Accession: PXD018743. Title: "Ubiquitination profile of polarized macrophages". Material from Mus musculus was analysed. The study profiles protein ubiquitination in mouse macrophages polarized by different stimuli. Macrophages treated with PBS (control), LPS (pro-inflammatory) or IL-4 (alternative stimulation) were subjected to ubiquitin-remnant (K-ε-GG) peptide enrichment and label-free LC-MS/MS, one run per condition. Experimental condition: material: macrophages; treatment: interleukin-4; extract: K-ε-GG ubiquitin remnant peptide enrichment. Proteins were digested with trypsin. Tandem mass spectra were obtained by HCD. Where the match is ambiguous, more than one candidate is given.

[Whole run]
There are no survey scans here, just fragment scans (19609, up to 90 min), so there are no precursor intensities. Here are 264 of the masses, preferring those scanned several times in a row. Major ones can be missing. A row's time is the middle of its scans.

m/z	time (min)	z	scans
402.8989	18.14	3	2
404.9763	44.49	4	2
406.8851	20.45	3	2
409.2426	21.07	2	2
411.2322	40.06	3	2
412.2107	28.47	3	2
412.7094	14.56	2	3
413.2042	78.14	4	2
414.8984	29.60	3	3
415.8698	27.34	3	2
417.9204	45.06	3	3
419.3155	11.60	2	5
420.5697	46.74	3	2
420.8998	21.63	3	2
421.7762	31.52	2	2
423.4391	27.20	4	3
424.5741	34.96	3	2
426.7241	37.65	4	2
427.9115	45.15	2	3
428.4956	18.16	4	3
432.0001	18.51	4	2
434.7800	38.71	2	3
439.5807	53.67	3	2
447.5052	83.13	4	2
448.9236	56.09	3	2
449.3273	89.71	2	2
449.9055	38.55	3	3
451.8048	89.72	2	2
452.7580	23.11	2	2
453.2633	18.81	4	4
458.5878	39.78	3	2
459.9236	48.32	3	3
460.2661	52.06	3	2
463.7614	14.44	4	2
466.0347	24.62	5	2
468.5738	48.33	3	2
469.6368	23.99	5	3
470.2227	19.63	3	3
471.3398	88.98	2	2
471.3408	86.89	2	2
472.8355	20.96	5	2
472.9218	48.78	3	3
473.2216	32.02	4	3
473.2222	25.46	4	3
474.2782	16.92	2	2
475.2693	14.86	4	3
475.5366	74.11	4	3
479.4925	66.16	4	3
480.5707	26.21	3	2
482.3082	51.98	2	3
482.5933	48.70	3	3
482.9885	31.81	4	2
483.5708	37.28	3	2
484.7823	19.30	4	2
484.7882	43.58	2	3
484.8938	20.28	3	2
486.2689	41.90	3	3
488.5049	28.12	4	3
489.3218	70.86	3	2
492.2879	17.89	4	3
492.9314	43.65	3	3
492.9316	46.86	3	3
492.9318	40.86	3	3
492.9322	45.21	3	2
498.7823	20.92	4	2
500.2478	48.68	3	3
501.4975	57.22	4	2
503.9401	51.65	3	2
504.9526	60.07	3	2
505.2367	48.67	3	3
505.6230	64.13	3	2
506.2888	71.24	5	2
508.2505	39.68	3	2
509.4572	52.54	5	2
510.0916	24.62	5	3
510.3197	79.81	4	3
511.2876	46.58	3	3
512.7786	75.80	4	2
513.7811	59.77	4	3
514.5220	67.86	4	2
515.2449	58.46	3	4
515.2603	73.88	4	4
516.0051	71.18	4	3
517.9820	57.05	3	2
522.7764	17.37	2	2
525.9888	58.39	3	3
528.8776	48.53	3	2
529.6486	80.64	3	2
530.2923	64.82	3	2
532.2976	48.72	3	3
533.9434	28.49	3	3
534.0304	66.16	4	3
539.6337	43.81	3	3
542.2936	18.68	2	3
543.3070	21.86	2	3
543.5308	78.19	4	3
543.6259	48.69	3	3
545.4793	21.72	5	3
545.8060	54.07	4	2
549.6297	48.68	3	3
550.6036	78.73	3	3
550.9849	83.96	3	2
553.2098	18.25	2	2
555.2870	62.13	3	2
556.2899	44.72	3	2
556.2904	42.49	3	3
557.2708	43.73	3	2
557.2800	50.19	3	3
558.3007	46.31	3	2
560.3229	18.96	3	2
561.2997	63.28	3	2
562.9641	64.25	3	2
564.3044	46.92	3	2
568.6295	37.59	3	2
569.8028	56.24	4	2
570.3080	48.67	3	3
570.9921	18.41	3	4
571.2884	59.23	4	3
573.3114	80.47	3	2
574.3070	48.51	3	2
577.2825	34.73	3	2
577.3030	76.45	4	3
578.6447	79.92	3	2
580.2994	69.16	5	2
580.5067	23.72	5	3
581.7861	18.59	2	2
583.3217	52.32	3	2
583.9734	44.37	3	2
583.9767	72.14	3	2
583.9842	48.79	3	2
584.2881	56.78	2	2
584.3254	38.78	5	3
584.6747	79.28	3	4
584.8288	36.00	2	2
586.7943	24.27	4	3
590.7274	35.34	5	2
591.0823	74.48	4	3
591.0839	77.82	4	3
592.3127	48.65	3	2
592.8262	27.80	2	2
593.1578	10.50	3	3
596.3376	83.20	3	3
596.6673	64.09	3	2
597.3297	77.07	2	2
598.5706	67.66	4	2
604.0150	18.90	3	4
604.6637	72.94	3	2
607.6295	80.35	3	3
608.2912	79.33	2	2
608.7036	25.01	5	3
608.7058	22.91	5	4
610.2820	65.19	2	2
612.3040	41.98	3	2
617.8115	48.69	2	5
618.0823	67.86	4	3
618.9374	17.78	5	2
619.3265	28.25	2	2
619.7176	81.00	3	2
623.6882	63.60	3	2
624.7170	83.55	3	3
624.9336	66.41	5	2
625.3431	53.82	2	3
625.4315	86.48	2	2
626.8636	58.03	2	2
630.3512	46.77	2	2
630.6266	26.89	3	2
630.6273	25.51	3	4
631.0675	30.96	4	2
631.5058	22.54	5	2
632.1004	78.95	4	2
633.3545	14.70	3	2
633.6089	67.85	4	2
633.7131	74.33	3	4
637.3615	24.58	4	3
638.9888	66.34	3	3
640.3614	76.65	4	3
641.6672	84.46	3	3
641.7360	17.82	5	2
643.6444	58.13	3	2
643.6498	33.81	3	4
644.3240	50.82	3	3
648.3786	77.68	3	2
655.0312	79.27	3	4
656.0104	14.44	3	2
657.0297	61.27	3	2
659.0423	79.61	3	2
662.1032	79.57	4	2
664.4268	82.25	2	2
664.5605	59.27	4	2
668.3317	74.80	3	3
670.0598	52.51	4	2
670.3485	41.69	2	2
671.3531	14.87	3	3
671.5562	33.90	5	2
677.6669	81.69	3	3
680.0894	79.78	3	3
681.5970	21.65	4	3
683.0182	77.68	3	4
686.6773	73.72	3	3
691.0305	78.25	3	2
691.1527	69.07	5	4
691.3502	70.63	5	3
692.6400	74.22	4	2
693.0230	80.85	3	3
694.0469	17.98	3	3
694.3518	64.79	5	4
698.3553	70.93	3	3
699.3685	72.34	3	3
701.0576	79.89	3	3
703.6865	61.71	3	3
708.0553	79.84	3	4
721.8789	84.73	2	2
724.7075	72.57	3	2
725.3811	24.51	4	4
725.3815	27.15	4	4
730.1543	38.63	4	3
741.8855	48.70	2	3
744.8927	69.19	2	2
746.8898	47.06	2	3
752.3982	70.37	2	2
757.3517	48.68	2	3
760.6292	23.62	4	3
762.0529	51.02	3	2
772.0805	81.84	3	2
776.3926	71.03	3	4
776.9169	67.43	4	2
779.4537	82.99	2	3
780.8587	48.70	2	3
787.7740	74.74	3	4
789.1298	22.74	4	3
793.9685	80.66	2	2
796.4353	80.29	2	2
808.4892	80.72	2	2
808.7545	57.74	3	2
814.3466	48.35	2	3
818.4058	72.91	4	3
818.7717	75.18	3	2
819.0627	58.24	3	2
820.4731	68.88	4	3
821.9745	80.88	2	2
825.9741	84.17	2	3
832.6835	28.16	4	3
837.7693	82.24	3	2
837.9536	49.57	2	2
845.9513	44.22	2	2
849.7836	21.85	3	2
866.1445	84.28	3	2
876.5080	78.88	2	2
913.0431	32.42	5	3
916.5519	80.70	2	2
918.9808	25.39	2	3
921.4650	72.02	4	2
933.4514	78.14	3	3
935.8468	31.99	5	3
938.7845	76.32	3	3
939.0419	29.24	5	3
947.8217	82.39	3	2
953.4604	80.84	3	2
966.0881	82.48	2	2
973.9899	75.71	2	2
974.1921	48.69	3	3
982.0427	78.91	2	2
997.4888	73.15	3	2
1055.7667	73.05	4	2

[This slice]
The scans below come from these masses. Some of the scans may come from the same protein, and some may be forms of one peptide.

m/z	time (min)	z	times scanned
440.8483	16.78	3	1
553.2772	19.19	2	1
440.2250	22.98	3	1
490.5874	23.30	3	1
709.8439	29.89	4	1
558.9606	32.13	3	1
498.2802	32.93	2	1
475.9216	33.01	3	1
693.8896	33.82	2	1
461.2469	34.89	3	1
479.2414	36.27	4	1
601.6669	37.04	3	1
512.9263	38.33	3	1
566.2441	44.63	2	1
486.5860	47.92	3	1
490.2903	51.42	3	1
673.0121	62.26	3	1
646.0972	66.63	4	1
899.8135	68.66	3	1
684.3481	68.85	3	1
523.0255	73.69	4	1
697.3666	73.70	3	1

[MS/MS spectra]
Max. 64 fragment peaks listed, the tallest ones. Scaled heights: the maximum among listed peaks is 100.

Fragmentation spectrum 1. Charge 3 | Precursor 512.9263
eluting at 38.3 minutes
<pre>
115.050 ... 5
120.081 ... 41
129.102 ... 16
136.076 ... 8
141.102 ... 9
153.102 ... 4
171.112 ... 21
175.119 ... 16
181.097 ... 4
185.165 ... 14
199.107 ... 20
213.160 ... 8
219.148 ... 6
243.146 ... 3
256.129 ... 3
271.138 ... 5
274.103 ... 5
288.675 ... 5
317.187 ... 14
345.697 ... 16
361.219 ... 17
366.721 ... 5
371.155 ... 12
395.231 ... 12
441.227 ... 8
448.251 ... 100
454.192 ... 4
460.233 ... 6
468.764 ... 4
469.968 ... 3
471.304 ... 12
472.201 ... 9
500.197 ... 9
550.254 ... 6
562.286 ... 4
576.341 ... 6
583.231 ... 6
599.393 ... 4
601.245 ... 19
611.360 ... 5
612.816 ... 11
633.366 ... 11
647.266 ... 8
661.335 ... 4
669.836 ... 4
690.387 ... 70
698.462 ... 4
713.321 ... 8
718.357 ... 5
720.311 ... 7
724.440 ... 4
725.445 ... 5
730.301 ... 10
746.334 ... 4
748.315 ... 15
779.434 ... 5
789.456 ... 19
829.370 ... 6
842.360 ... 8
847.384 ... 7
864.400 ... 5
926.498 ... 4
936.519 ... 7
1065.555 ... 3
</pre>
Assignment: TPTGDEFVK[GG]SSVR - firm
Source protein: DNA polymerase delta catalytic subunit (Pold1, P52431)
Fragment annotation:
- imm. F, 120.08
- a2, 171.11
- y1, 175.12
- b2-H2O, 181.10
- b2, 199.11
- int PTG, 256.13
- int TGD, 274.10
- y5^2, 345.70
- y3, 361.22
- int PTGD, 371.16
- y6^2, 395.23
- y4, 448.25
- b5-H2O, 454.19
- y7^2, 468.76
- b5, 472.20
- int PTGDE, 500.20
- b6-H2O, 583.23
- b6, 601.25
- int PTGDEF, 647.27
- y11^2, 669.84
- y5, 690.39
- y12^2, 718.36
- b7-H2O, 730.30
- b7, 748.32
- y6, 789.46
- b8-H2O, 829.37
- b8, 847.38
- y7, 936.52
- y8, 1065.56
Further peaks fit a co-eluting peptide: RLQVNILVKPARK/3 at m/z 512.34, with y4 471.30, y5 599.39, b5 611.36, y6 698.46, b6 724.44

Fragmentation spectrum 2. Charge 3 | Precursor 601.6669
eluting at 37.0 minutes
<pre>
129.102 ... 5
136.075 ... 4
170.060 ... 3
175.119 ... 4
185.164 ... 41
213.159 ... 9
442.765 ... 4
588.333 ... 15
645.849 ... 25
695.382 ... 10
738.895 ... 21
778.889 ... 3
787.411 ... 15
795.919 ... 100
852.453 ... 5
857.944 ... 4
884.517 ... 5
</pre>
Assignment: VINSVDIK[GG]QTRPYR - firm
Source protein: WD repeat-containing protein 1 (Wdr1, O88342)
Fragment annotation:
- imm. Y, 136.08
- y1, 175.12
- a2, 185.16
- b2, 213.16
- y8^2, 588.33
- y9^2, 645.85
- y10^2, 695.38
- y11^2, 738.90
- y12-NH3^2, 787.41
- y12^2, 795.92
- y13^2, 852.45

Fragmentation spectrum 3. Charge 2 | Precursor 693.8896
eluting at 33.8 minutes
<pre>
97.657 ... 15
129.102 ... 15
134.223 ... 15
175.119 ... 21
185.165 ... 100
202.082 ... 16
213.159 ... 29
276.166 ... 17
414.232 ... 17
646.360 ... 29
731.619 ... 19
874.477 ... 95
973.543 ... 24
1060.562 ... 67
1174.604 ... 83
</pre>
Assignment: VINSVDIK[GG]QTR - firm
Source protein: WD repeat-containing protein 1 (Wdr1, O88342)
Fragment annotation:
- y1, 175.12
- a2, 185.17
- int NS, 202.08
- b2, 213.16
- y2, 276.17
- b4, 414.23
- y4, 646.36
- y6, 874.48
- y7, 973.54
- y8, 1060.56
- y9, 1174.60

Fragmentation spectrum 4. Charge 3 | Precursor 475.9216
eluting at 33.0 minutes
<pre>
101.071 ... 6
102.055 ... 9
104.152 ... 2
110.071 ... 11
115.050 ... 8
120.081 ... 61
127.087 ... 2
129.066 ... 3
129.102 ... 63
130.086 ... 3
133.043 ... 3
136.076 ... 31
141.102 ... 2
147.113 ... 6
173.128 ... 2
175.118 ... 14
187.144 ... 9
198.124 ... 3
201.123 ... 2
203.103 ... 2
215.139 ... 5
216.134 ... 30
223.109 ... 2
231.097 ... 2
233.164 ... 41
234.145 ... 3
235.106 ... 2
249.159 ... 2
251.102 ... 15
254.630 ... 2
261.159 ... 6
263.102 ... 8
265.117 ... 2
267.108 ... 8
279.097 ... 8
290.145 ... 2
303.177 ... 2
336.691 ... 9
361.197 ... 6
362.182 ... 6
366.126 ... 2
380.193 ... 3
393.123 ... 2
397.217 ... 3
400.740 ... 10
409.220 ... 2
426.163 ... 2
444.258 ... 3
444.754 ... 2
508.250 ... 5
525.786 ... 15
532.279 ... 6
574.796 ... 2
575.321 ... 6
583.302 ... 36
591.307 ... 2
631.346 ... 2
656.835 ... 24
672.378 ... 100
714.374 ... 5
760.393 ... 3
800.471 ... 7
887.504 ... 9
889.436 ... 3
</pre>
Assignment: LFDYSKPSAK[GG]R - firm
Source protein: Cleavage stimulation factor subunit 1 (Cstf1, Q99LC2)
Fragment annotation:
- imm. F, 120.08
- imm. Y, 136.08
- y1, 175.12
- int SK-H2O, 198.12
- int SK, 216.13
- int YS-CO, 223.11
- a2, 233.16
- int FD-CO, 235.11
- int YS, 251.10
- b2, 261.16
- int FD, 263.10
- int DY, 279.10
- y5^2, 336.69
- int DYS, 366.13
- y6^2, 400.74
- int FDY, 426.16
- y7^2, 444.26
- y8^2, 525.79
- y4, 575.32
- y9^2, 583.30
- y10^2, 656.84
- y5, 672.38
- y6, 800.47
- y7, 887.50

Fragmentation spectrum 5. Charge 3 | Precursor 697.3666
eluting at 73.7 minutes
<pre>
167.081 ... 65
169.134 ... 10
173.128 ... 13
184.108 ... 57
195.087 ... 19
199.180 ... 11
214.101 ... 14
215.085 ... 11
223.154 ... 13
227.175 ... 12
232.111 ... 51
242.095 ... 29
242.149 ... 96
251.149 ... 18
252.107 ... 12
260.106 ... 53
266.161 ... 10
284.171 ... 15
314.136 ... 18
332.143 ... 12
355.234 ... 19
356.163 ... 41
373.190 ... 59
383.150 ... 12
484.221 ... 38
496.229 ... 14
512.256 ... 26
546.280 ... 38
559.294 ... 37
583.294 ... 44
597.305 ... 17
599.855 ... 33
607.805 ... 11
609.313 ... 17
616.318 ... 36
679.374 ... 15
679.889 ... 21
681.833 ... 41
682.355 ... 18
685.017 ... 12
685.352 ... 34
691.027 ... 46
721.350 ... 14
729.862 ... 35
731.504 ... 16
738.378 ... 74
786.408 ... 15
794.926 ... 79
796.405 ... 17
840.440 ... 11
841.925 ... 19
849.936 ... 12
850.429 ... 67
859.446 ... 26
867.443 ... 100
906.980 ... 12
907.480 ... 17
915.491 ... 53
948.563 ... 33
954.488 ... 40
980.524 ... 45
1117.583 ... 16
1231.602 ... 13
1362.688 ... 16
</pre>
Assignment: QMLQLLMNHLANVANNHK as its M+1 isotope - firm
Source protein: Rho GTPase-activating protein 26 (Arhgap26, Q6ZQ82)
Fragment annotation:
- int LL-CO, 199.18
- int HL-CO, 223.15
- int LL, 227.18
- a2, 232.11
- b2-H2O, 242.10
- int LQ, 242.15
- int HL, 251.15
- int NH, 252.11
- b2, 260.11
- y2-H2O, 266.16
- y2, 284.17
- int LQL, 355.23
- b3-NH3, 356.16
- b3, 373.19
- int MNH, 383.15
- b4-NH3, 484.22
- int LMNH, 496.23
- y4, 512.26
- b9-H2O^2, 546.28
- y10^2, 559.29
- y5, 583.29
- b5-NH3, 597.31
- y11-NH3^2, 607.81
- y11^2, 616.32
- y12^2, 681.83
- y6, 682.36
- parent-H2O^3, 691.03
- y13-NH3^2, 729.86
- y13^2, 738.38
- y14-NH3^2, 786.41
- y14^2, 794.93
- y7, 796.41
- b7-H2O, 840.44
- y8, 867.44
- y16-NH3^2, 906.98
- y16-NH3^2 M+1, 907.48
- y16^2, 915.49
- b8-H2O, 954.49
- y9, 980.52
- y10, 1117.58

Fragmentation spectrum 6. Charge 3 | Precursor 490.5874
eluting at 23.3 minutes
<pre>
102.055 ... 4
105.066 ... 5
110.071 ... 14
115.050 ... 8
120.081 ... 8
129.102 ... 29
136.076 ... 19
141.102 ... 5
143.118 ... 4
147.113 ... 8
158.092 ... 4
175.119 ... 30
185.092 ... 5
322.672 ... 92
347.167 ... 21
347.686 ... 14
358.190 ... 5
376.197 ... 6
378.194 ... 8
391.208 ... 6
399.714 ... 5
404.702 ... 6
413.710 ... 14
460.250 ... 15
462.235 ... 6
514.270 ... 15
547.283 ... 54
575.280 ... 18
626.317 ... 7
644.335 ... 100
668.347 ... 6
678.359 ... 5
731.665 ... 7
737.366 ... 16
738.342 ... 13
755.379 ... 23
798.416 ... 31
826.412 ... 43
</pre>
Assignment: K[GG]RDPGSAPSLGDR - firm
Source protein: DNA polymerase delta catalytic subunit (Pold1, P52431)
Fragment annotation:
- y1-NH3, 158.09
- y1, 175.12
- int PS, 185.09
- y6^2, 322.67
- y3, 347.17
- y7^2, 358.19
- b6^2, 378.19
- b7-H2O^2, 404.70
- b7^2, 413.71
- y4, 460.25
- b8^2, 462.24
- b3, 514.27
- y5, 547.28
- y6, 644.34
- b5, 668.35
- b6-H2O, 737.37
- b6, 755.38
- a7, 798.42
- b7, 826.41

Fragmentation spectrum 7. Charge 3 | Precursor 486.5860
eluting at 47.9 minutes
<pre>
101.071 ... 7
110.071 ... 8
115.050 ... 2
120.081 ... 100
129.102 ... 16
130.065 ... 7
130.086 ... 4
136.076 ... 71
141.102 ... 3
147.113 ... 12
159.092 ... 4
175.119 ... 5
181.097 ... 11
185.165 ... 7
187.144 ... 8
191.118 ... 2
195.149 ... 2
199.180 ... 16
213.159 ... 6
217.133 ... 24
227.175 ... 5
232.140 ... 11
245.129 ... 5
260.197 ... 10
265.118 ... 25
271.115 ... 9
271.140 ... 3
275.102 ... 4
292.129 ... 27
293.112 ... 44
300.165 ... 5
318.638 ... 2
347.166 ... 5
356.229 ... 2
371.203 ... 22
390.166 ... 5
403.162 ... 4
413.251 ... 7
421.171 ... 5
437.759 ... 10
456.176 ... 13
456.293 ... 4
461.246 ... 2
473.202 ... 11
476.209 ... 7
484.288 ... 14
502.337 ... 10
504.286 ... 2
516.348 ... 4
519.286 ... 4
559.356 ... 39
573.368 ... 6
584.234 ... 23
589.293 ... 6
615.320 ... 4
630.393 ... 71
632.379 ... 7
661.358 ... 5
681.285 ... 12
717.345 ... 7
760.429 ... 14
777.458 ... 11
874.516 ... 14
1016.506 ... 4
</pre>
Assignment: YEYQPFAGK[GG]IK - firm
Source protein: WD repeat-containing protein 1 (Wdr1, O88342)
Fragment annotation:
- imm. Q, 101.07
- imm. F, 120.08
- y1-H2O, 129.10
- y1-NH3, 130.09
- imm. Y, 136.08
- y1, 147.11
- int PF-CO, 217.13
- int PF, 245.13
- y2, 260.20
- a2, 265.12
- b2-H2O, 275.10
- int YQ, 292.13
- b2, 293.11
- int GK[GG], 300.17
- int K[GG]I, 356.23
- int AGK[GG], 371.20
- int EYQ-H2O, 403.16
- int GK[GG]I, 413.25
- int EYQ, 421.17
- y7^2, 437.76
- b3, 456.18
- int AGK[GG]I, 484.29
- y3, 502.34
- y4, 559.36
- b4, 584.23
- y5, 630.39
- b5, 681.29
- y6-NH3, 760.43
- y6, 777.46
- y7, 874.52

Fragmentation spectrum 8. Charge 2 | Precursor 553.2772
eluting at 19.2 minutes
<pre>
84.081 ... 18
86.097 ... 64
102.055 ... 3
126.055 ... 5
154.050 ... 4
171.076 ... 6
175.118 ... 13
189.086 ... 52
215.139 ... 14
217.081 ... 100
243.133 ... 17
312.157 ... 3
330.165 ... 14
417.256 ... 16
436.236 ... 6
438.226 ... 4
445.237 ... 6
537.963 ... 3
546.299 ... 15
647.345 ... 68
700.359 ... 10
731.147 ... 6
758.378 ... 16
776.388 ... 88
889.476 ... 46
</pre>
Assignment: TDLEETK[GG]R - good
Source protein: AP-2 complex subunit alpha-2 (Ap2a2, P17427)
Fragment annotation:
- imm. L/I, 86.10
- imm. E, 102.06
- y1, 175.12
- a2, 189.09
- int LE-CO, 215.14
- b2, 217.08
- int LE, 243.13
- b3-H2O, 312.16
- b3, 330.17
- y2, 417.26
- y6-H2O^2, 436.24
- y6^2, 445.24
- y4, 647.35
- y5-H2O, 758.38
- y5, 776.39
- y6, 889.48

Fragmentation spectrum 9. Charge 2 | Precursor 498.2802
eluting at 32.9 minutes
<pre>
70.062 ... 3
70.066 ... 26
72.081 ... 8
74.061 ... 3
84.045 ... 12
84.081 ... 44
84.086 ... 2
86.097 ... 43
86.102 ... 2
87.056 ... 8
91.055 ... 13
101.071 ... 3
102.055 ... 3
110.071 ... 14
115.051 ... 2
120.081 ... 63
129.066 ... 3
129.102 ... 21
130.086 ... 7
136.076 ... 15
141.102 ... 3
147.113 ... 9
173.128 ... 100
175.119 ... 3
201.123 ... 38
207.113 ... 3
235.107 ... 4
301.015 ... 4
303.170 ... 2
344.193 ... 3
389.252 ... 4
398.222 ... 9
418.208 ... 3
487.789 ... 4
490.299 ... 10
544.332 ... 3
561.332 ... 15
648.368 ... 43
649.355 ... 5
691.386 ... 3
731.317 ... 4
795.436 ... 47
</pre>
Assignment: SLFSATK[GG]K - firm
Source protein: Trafficking protein particle complex 8 (Trappc8, A0A286YCX6)
Fragment annotation:
- imm. T, 74.06
- imm. K-NH3, 84.08
- imm. L/I, 86.10
- imm. F, 120.08
- y1-H2O, 129.10
- y1-NH3, 130.09
- y1, 147.11
- a2, 173.13
- b2, 201.12
- int FS-CO, 207.11
- int FS, 235.11
- int TK[GG], 344.19
- y2, 389.25
- y6^2, 398.22
- y3, 490.30
- y4, 561.33
- y5, 648.37
- y6, 795.44

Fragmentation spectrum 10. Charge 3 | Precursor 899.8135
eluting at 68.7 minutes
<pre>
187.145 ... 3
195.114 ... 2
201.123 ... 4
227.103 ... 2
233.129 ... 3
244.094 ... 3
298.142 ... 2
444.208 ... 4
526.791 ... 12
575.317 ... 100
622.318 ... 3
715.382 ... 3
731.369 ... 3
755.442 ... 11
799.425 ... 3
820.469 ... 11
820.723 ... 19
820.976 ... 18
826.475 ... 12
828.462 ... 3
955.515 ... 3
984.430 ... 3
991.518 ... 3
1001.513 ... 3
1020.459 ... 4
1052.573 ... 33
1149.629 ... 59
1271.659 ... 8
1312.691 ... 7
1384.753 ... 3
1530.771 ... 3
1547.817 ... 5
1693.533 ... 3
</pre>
Assignment: SINELK[GG]NTSGLLYPPEAPELQIR as its M+1 isotope - good
Source protein: Trafficking protein particle complex 8 (Trappc8, A0A286YCX6)
Fragment annotation:
- int PP, 195.11
- b2, 201.12
- int PE, 227.10
- int NE, 244.09
- b3-NH3, 298.14
- b4, 444.21
- y9^2, 526.79
- y10^2, 575.32
- y6, 755.44
- b6, 799.43
- y7, 826.48
- y8, 955.52
- y9, 1052.57
- y10, 1149.63
- b11, 1271.66
- y11, 1312.69
- b12, 1384.75
- b13-NH3, 1530.77
- b13, 1547.82

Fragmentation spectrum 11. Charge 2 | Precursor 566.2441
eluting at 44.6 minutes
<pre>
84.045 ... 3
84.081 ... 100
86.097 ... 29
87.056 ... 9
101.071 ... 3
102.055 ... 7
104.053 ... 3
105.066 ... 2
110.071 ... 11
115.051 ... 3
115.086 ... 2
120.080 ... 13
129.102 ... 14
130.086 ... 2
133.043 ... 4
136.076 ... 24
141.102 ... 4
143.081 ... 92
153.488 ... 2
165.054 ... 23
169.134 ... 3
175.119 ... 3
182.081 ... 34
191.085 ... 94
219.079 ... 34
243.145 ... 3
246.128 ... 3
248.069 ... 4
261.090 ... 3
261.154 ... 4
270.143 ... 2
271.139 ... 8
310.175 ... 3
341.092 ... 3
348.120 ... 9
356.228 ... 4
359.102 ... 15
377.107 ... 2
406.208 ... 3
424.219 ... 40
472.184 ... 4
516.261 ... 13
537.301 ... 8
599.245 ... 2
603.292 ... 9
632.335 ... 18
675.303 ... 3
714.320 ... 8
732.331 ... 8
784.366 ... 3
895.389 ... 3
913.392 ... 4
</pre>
Assignment: no confident match

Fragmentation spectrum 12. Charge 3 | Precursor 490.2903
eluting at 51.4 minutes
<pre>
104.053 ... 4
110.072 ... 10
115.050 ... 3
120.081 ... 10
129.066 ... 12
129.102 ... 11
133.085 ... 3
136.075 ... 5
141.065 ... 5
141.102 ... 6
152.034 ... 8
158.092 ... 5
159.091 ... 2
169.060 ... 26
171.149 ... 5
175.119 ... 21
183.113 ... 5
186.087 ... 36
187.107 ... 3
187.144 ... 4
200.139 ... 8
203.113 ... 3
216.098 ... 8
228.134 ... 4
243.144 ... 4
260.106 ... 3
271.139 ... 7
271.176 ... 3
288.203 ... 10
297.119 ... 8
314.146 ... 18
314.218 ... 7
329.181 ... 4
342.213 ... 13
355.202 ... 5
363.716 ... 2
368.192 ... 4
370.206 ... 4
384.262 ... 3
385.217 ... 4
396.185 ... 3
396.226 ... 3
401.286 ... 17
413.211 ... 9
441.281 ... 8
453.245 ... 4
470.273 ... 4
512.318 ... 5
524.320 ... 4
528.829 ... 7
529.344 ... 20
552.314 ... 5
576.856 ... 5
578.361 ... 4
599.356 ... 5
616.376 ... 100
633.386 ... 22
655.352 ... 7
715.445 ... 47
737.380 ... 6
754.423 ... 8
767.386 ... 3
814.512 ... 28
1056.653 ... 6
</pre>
Assignment: GQQVK[GG]VVSQLLR - firm
Source protein: DNA polymerase delta catalytic subunit (Pold1, P52431)
Fragment annotation:
- a2, 158.09
- b2-NH3, 169.06
- y1, 175.12
- b2, 186.09
- int VS, 187.11
- int QV-CO, 200.14
- int SQ, 216.10
- int QV, 228.13
- y2-NH3, 271.18
- y2, 288.20
- b3-NH3, 297.12
- b3, 314.15
- int VK[GG]-CO, 314.22
- int SQL, 329.18
- int VK[GG], 342.21
- y3-NH3, 384.26
- a4, 385.22
- b4-NH3, 396.19
- y3, 401.29
- b4, 413.21
- int VK[GG]V, 441.28
- int QVK[GG], 470.27
- y4-NH3, 512.32
- y8^2, 528.83
- y4, 529.34
- y9^2, 578.36
- y5, 616.38
- y10-H2O^2, 633.39
- b5, 655.35
- y6, 715.45
- b6, 754.42
- y7, 814.51
- y8, 1056.65

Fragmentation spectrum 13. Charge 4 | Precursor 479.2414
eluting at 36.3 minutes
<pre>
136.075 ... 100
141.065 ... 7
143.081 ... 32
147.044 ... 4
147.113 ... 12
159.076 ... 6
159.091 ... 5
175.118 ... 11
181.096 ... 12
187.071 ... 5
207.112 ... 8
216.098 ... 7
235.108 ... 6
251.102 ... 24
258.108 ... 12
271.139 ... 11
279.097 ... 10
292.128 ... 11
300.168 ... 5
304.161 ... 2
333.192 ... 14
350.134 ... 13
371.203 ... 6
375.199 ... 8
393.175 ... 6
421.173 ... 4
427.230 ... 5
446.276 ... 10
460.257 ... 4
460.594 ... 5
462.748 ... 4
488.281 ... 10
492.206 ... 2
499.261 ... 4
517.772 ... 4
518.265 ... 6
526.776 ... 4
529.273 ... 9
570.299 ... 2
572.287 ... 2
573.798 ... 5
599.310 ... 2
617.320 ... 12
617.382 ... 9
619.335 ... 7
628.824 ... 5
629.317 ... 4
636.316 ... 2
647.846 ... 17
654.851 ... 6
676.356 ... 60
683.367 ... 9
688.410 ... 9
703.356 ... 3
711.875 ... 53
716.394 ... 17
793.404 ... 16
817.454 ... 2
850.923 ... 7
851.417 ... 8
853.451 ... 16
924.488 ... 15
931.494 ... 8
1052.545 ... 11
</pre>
Assignment: AAADYAGK[GG]QAHVELAER - firm
Source protein: DNA polymerase delta catalytic subunit (Pold1, P52431)
Fragment annotation:
- imm. Y, 136.08
- b2, 143.08
- int AD-CO, 159.08
- y1, 175.12
- int AD, 187.07
- int YA-CO, 207.11
- int YA, 235.11
- int DY-CO, 251.10
- int AAD, 258.11
- int DY, 279.10
- int YAG, 292.13
- int GK[GG], 300.17
- y2, 304.16
- int ADY, 350.13
- int K[GG]Q, 371.20
- y3, 375.20
- int AADY, 421.17
- y7^2, 427.23
- y8^2, 462.75
- y4, 488.28
- b5, 492.21
- int AGK[GG]Q, 499.26
- y9-H2O^2, 517.77
- y9-NH3^2, 518.27
- y9^2, 526.78
- y13^3, 529.27
- y5-H2O, 599.31
- y5, 617.32
- y10^2, 647.85
- y11^2, 676.36
- y12-NH3^2, 703.36
- y12^2, 711.88
- y6, 716.39
- y13^2, 793.40
- y14^2, 850.92
- y7, 853.45
- y8, 924.49
- y9, 1052.55

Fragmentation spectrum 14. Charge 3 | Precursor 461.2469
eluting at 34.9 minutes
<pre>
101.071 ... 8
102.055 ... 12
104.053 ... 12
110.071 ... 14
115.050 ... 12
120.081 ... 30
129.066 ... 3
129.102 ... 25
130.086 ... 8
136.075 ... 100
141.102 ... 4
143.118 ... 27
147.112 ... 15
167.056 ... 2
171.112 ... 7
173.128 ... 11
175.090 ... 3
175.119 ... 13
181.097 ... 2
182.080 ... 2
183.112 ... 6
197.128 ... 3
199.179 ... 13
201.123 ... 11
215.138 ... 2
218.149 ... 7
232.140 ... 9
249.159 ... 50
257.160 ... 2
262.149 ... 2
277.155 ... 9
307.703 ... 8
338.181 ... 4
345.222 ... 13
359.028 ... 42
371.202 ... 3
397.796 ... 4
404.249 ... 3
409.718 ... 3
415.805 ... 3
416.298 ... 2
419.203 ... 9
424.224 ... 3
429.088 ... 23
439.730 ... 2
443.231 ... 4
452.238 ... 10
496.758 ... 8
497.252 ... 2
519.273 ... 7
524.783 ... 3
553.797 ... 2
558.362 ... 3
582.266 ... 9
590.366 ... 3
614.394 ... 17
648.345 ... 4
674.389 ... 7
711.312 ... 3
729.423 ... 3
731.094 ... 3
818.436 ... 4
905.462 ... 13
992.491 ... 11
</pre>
Assignment: YILSSGK[GG]DSVAK - firm
Source protein: Cleavage stimulation factor subunit 1 (Cstf1, Q99LC2)
Fragment annotation:
- y1-H2O, 129.10
- y1-NH3, 130.09
- imm. Y, 136.08
- y1, 147.11
- y2-NH3, 201.12
- y2, 218.15
- a2, 249.16
- b2, 277.16
- y4, 404.25
- y7^2, 409.72
- y9^2, 496.76
- y5, 519.27
- y7, 818.44
- y8, 905.46
- y9, 992.49

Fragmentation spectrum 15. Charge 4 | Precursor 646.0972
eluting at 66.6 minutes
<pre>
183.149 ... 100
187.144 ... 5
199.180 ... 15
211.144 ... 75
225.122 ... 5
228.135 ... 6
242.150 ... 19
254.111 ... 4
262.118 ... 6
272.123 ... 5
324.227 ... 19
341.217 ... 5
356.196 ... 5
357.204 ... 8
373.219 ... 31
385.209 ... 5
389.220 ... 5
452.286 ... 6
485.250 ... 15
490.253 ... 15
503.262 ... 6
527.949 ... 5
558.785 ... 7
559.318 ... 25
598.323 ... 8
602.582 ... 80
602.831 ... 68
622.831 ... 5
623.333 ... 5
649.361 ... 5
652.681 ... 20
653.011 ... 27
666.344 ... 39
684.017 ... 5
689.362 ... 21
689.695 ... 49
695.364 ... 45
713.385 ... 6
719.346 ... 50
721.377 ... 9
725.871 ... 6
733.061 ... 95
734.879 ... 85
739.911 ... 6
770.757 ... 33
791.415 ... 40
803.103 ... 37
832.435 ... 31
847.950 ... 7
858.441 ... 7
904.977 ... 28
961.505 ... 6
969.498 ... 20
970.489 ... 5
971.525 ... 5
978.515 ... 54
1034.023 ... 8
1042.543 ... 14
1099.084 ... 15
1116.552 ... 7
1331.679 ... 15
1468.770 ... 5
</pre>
Assignment: SSPLIQFNLLHSKFHLC[Carbamidomethyl]SVPTR - firm
Source protein: AP-2 complex subunit alpha-2 (Ap2a2, P17427)
Fragment annotation:
- int PL-CO, 183.15
- int PL, 211.14
- y4-NH3^2, 228.14
- int IQ, 242.15
- b3-H2O, 254.11
- int FN, 262.12
- b3, 272.12
- int PLI, 324.23
- int NLL, 341.22
- y3-NH3, 356.20
- y3, 373.22
- b4, 385.21
- int IQF, 389.22
- int PLIQ, 452.29
- y8^2, 485.25
- y12^3, 490.25
- int IQFN, 503.26
- y13^3, 527.95
- y9^2, 558.79
- y5, 559.32
- y20^4, 602.58
- y20^4 M+1, 602.83
- y10^2, 622.83
- y10^2 M+1, 623.33
- y16^3, 652.68
- y16^3 M+1, 653.01
- y11^2, 666.34
- y17^3, 695.36
- y6, 719.35
- y12-H2O^2, 725.87
- y18^3, 733.06
- y12^2, 734.88
- y19^3, 770.76
- y13^2, 791.42
- b21^3, 803.10
- y7, 832.44
- y14^2, 847.95
- y15^2, 904.98
- y8, 969.50
- y16^2, 978.52
- y17-NH3^2, 1034.02
- y17^2, 1042.54
- y18^2, 1099.08
- y9, 1116.55
- y11, 1331.68

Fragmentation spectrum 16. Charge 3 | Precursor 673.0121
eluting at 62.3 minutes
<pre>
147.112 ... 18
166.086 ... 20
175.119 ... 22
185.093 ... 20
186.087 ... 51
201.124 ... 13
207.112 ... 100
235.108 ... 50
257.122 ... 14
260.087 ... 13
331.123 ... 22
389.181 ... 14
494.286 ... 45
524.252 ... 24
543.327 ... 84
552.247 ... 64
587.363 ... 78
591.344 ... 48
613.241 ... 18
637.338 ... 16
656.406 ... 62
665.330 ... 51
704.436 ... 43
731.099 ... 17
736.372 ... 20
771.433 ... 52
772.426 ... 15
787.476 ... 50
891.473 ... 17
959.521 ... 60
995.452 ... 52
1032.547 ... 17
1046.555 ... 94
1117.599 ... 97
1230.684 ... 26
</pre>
Assignment: YAPSGFYIASGDISGK[GG]LR as its M+1 isotope - good
Source protein: WD repeat-containing protein 1 (Wdr1, O88342)
Fragment annotation:
- y1, 175.12
- int PS, 185.09
- int IS, 201.12
- a2, 207.11
- b2, 235.11
- int SGD, 260.09
- int ASGD, 331.12
- int PSGF, 389.18
- int PSGFY, 552.25
- y4, 587.36
- int PSGFYI, 665.33
- y6, 787.48
- y16^2, 891.47
- y8, 959.52
- y9, 1046.56
- y10, 1117.60
- y11, 1230.68

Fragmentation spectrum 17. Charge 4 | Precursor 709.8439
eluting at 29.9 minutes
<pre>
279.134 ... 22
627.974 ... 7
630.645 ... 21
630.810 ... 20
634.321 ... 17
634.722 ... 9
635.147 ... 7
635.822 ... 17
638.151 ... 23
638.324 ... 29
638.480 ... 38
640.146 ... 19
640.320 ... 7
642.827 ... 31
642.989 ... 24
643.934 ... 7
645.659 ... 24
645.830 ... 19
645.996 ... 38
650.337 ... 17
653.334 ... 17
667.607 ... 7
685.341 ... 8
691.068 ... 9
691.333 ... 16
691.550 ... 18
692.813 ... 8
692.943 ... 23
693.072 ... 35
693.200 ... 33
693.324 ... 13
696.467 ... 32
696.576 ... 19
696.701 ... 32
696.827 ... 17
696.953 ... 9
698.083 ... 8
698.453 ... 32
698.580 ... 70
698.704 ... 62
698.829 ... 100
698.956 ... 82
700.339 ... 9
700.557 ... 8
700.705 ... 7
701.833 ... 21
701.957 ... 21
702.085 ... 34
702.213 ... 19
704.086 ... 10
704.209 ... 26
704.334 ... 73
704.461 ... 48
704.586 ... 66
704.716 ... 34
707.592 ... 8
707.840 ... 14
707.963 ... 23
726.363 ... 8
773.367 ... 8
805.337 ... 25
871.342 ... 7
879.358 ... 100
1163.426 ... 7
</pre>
Assignment: no confident match

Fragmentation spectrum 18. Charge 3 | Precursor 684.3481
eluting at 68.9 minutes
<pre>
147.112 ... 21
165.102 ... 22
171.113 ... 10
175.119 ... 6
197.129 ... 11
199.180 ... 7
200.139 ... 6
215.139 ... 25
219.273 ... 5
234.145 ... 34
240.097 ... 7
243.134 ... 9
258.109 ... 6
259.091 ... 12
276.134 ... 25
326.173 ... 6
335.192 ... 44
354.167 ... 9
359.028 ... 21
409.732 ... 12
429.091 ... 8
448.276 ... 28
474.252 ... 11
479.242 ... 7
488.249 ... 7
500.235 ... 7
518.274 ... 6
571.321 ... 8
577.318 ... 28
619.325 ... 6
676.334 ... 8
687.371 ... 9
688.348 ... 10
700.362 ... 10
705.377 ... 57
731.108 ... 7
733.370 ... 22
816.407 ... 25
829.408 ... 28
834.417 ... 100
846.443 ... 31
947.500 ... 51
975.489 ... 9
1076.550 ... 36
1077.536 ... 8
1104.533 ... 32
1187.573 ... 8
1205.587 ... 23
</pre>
Assignment: FQK[GG]SAGLEEIEQELTSK - firm
Source protein: BCAS3 microtubule associated cell migration factor (Bcas3, Q8CCN5)
Fragment annotation:
- y1, 147.11
- int GL, 171.11
- int LT-H2O, 197.13
- int LT, 215.14
- y2, 234.15
- int EQ-H2O, 240.10
- int LE, 243.13
- int EQ, 258.11
- int EE, 259.09
- b2, 276.13
- y3, 335.19
- y4, 448.28
- y8^2, 474.25
- b8-H2O^2, 479.24
- b8^2, 488.25
- int EIEQ, 500.24
- b3, 518.27
- y5, 577.32
- b5, 676.33
- y6-H2O, 687.37
- y12^2, 688.35
- y6, 705.38
- b6, 733.37
- y7-H2O, 816.41
- b7-NH3, 829.41
- y7, 834.42
- b7, 846.44
- y8, 947.50
- b8, 975.49
- y9, 1076.55
- b9, 1104.53
- y10-H2O, 1187.57
- y10, 1205.59

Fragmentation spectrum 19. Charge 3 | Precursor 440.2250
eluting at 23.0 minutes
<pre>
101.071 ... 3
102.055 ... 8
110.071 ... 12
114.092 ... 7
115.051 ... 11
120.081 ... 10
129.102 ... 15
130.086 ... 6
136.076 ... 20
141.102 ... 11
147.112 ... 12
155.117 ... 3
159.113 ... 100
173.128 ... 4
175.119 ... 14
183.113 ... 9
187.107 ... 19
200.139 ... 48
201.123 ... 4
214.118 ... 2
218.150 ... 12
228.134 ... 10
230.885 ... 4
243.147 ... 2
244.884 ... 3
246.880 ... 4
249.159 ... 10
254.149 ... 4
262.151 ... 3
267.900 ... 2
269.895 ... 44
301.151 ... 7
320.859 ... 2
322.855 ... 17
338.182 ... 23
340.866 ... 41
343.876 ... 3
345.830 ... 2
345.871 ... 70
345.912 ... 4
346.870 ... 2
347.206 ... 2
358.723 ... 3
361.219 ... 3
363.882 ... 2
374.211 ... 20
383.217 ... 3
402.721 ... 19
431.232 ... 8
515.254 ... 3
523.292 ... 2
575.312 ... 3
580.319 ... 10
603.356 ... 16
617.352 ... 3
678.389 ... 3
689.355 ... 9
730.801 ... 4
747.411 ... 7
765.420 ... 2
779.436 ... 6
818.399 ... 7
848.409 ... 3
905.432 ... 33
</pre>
Assignment: SVNISENK[GG]DAK - firm
Source protein: Trafficking protein particle complex 8 (Trappc8, A0A286YCX6)
Fragment annotation:
- imm. E, 102.06
- y1-H2O, 129.10
- y1-NH3, 130.09
- y1, 147.11
- a2, 159.11
- b2, 187.11
- y2-H2O, 200.14
- y2-NH3, 201.12
- y2, 218.15
- b3, 301.15
- y4, 575.31
- y5, 689.36
- y6, 818.40
- y7, 905.43

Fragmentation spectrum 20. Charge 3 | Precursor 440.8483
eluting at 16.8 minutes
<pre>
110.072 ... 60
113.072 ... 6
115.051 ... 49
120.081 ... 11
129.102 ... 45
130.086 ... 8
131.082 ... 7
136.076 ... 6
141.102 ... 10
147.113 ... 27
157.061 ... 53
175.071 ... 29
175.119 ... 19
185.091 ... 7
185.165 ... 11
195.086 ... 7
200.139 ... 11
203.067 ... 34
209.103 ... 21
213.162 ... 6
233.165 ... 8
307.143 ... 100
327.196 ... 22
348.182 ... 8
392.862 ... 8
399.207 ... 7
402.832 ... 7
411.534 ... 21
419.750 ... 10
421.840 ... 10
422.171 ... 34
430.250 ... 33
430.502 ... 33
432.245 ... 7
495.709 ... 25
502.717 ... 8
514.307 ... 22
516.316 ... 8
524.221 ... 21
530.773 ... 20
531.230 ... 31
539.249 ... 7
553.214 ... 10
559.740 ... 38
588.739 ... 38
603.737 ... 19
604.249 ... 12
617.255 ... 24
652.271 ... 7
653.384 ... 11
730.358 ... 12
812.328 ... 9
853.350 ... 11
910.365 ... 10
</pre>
Assignment: SDAHDK[GG]MDC[Carbamidomethyl]K - firm
Source protein: DNA polymerase delta catalytic subunit (Pold1, P52431)
Fragment annotation:
- imm. H, 110.07
- y1-H2O, 129.10
- y1-NH3, 130.09
- y1, 147.11
- a2, 175.07
- b2, 203.07
- y2, 307.14
- y3, 422.17
- y7^2, 524.22
- y4, 553.21
- y8^2, 559.74
- y9^2, 617.26

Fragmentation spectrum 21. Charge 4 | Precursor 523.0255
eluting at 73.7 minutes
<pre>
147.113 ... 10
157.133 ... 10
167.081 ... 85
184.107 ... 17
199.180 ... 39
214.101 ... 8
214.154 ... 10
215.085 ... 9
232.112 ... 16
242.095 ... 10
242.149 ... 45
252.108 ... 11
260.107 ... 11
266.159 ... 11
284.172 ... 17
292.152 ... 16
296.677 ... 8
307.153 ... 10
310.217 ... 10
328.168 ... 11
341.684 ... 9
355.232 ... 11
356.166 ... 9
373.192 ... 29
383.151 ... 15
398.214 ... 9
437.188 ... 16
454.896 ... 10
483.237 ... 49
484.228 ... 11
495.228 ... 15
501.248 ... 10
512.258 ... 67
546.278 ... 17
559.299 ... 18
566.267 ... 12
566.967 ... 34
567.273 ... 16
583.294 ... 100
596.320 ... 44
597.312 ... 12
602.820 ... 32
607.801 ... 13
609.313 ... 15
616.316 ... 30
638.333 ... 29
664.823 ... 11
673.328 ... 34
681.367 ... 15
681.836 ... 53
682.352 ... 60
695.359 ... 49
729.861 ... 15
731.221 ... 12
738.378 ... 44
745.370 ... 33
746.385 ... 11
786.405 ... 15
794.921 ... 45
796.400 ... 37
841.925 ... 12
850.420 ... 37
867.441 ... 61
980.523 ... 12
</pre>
Assignment: QMLQLLMNHLANVANNHK - firm
Source protein: Rho GTPase-activating protein 26 (Arhgap26, Q6ZQ82)
Fragment annotation:
- y1, 147.11
- int LQ-CO, 214.15
- a2, 232.11
- b2-H2O, 242.10
- int LQ, 242.15
- int NH, 252.11
- b2, 260.11
- y2-H2O, 266.16
- y2, 284.17
- y5^2, 292.15
- y6^2, 341.68
- int LQL, 355.23
- b3-NH3, 356.17
- b3, 373.19
- int MNH, 383.15
- y3, 398.21
- int ANNH, 437.19
- y12^3, 454.90
- b4-H2O, 483.24
- b4-NH3, 484.23
- y4-NH3, 495.23
- b4, 501.25
- y4, 512.26
- b9-H2O^2, 546.28
- y10^2, 559.30
- y5-NH3, 566.27
- y5, 583.29
- b5-H2O, 596.32
- b5-NH3, 597.31
- b10-H2O^2, 602.82
- y11-NH3^2, 607.80
- y11^2, 616.32
- b11-H2O^2, 638.33
- y12-NH3^2, 673.33
- y12^2, 681.84
- b12-H2O^2, 695.36
- y13-NH3^2, 729.86
- y13^2, 738.38
- y14-NH3^2, 786.41
- y14^2, 794.92
- y7, 796.40
- y8-NH3, 850.42
- y8, 867.44
- y9, 980.52

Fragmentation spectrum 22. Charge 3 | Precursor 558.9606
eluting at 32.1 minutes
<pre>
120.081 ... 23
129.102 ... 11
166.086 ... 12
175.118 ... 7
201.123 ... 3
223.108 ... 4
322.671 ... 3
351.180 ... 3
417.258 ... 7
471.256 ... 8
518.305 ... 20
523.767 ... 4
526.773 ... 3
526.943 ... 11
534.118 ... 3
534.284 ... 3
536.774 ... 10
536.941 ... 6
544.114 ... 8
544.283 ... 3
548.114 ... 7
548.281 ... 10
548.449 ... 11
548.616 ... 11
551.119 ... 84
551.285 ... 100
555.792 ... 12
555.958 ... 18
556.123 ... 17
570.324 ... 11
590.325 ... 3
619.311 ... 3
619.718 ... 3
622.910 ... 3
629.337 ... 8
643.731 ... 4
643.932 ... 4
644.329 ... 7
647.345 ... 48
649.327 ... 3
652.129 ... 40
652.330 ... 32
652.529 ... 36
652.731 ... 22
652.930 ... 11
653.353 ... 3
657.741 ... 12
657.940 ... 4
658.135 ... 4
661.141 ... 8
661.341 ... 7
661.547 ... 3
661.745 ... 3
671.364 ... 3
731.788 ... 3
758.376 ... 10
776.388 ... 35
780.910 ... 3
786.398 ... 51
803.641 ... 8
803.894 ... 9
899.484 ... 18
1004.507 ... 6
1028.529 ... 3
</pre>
Compared with scan 8, this peptide measures about 569.32 Da heavier. The peaks in common include that scan's y1, y2, y4 and y5. Shifted by that mass: scan 8's b2 to 786.40 (b8 here), b3 to 899.48 (b9 here).
Assignment: KGPSTVTDLEETK[GG]R - firm
Source protein: AP-2 complex subunit alpha-2 (Ap2a2, P17427)
Fragment annotation:
- y1, 175.12
- y2, 417.26
- b5, 471.26
- y3, 518.31
- b6, 570.32
- y4-H2O, 629.34
- y10-H2O^2, 644.33
- y4, 647.35
- b7-H2O, 653.35
- b7, 671.36
- y5-H2O, 758.38
- y5, 776.39
- b8, 786.40
- b9, 899.48
- y7, 1004.51
- b10, 1028.53

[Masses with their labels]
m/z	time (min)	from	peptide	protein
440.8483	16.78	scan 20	SDAHDK[GG]MDC[Carbamidomethyl]K	Pold1
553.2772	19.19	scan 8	TDLEETK[GG]R	Ap2a2
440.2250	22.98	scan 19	SVNISENK[GG]DAK	Trappc8
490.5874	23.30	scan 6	K[GG]RDPGSAPSLGDR	Pold1
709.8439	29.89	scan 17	unknown	-
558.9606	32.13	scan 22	KGPSTVTDLEETK[GG]R	Ap2a2
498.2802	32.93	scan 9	SLFSATK[GG]K	Trappc8
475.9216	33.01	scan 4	LFDYSKPSAK[GG]R	Cstf1
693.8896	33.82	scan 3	VINSVDIK[GG]QTR	Wdr1
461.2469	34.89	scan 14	YILSSGK[GG]DSVAK	Cstf1
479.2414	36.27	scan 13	AAADYAGK[GG]QAHVELAER	Pold1
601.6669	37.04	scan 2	VINSVDIK[GG]QTRPYR	Wdr1
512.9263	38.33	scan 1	TPTGDEFVK[GG]SSVR	Pold1
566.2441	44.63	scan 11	unknown	-
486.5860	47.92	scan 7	YEYQPFAGK[GG]IK	Wdr1
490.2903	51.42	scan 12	GQQVK[GG]VVSQLLR	Pold1
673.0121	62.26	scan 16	YAPSGFYIASGDISGK[GG]LR as its M+1 isotope	Wdr1
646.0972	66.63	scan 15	SSPLIQFNLLHSKFHLC[Carbamidomethyl]SVPTR	Ap2a2
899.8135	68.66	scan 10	SINELK[GG]NTSGLLYPPEAPELQIR as its M+1 isotope	Trappc8
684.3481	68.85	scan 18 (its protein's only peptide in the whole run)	FQK[GG]SAGLEEIEQELTSK	Bcas3 (rests on one peptide)
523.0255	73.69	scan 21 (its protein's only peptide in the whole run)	QMLQLLMNHLANVANNHK	Arhgap26 (rests on one peptide)
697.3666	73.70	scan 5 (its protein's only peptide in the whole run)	QMLQLLMNHLANVANNHK as its M+1 isotope	Arhgap26 (rests on one peptide)

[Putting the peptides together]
- Scans 1, 6, 12, 13 and 20: 5 peptides of DNA polymerase delta catalytic subunit (Pold1, P52431). These scans cover residues 548-559, 638-650, 816-825, 888-904 and 907-919 of its 1105 residues.
- Scans 2, 3, 7 and 16: 4 peptides of WD repeat-containing protein 1 (Wdr1, O88342). These scans cover residues 66-83, 96-106 and 148-161 of its 606 residues.
- Scans 4 and 14: 2 peptides of Cleavage stimulation factor subunit 1 (Cstf1, Q99LC2). These scans cover residues 199-209 and 320-331 of its 431 residues.
- Scans 8, 15 and 22: 3 peptides of AP-2 complex subunit alpha-2 (Ap2a2, P17427). These scans cover residues 516-537 and 619-632 of its 938 residues.
- Scans 9, 10 and 19: 3 peptides of Trafficking protein particle complex 8 (Trappc8, A0A286YCX6). These scans cover residues 384-391, 402-424 and 1137-1147 of its 1437 residues.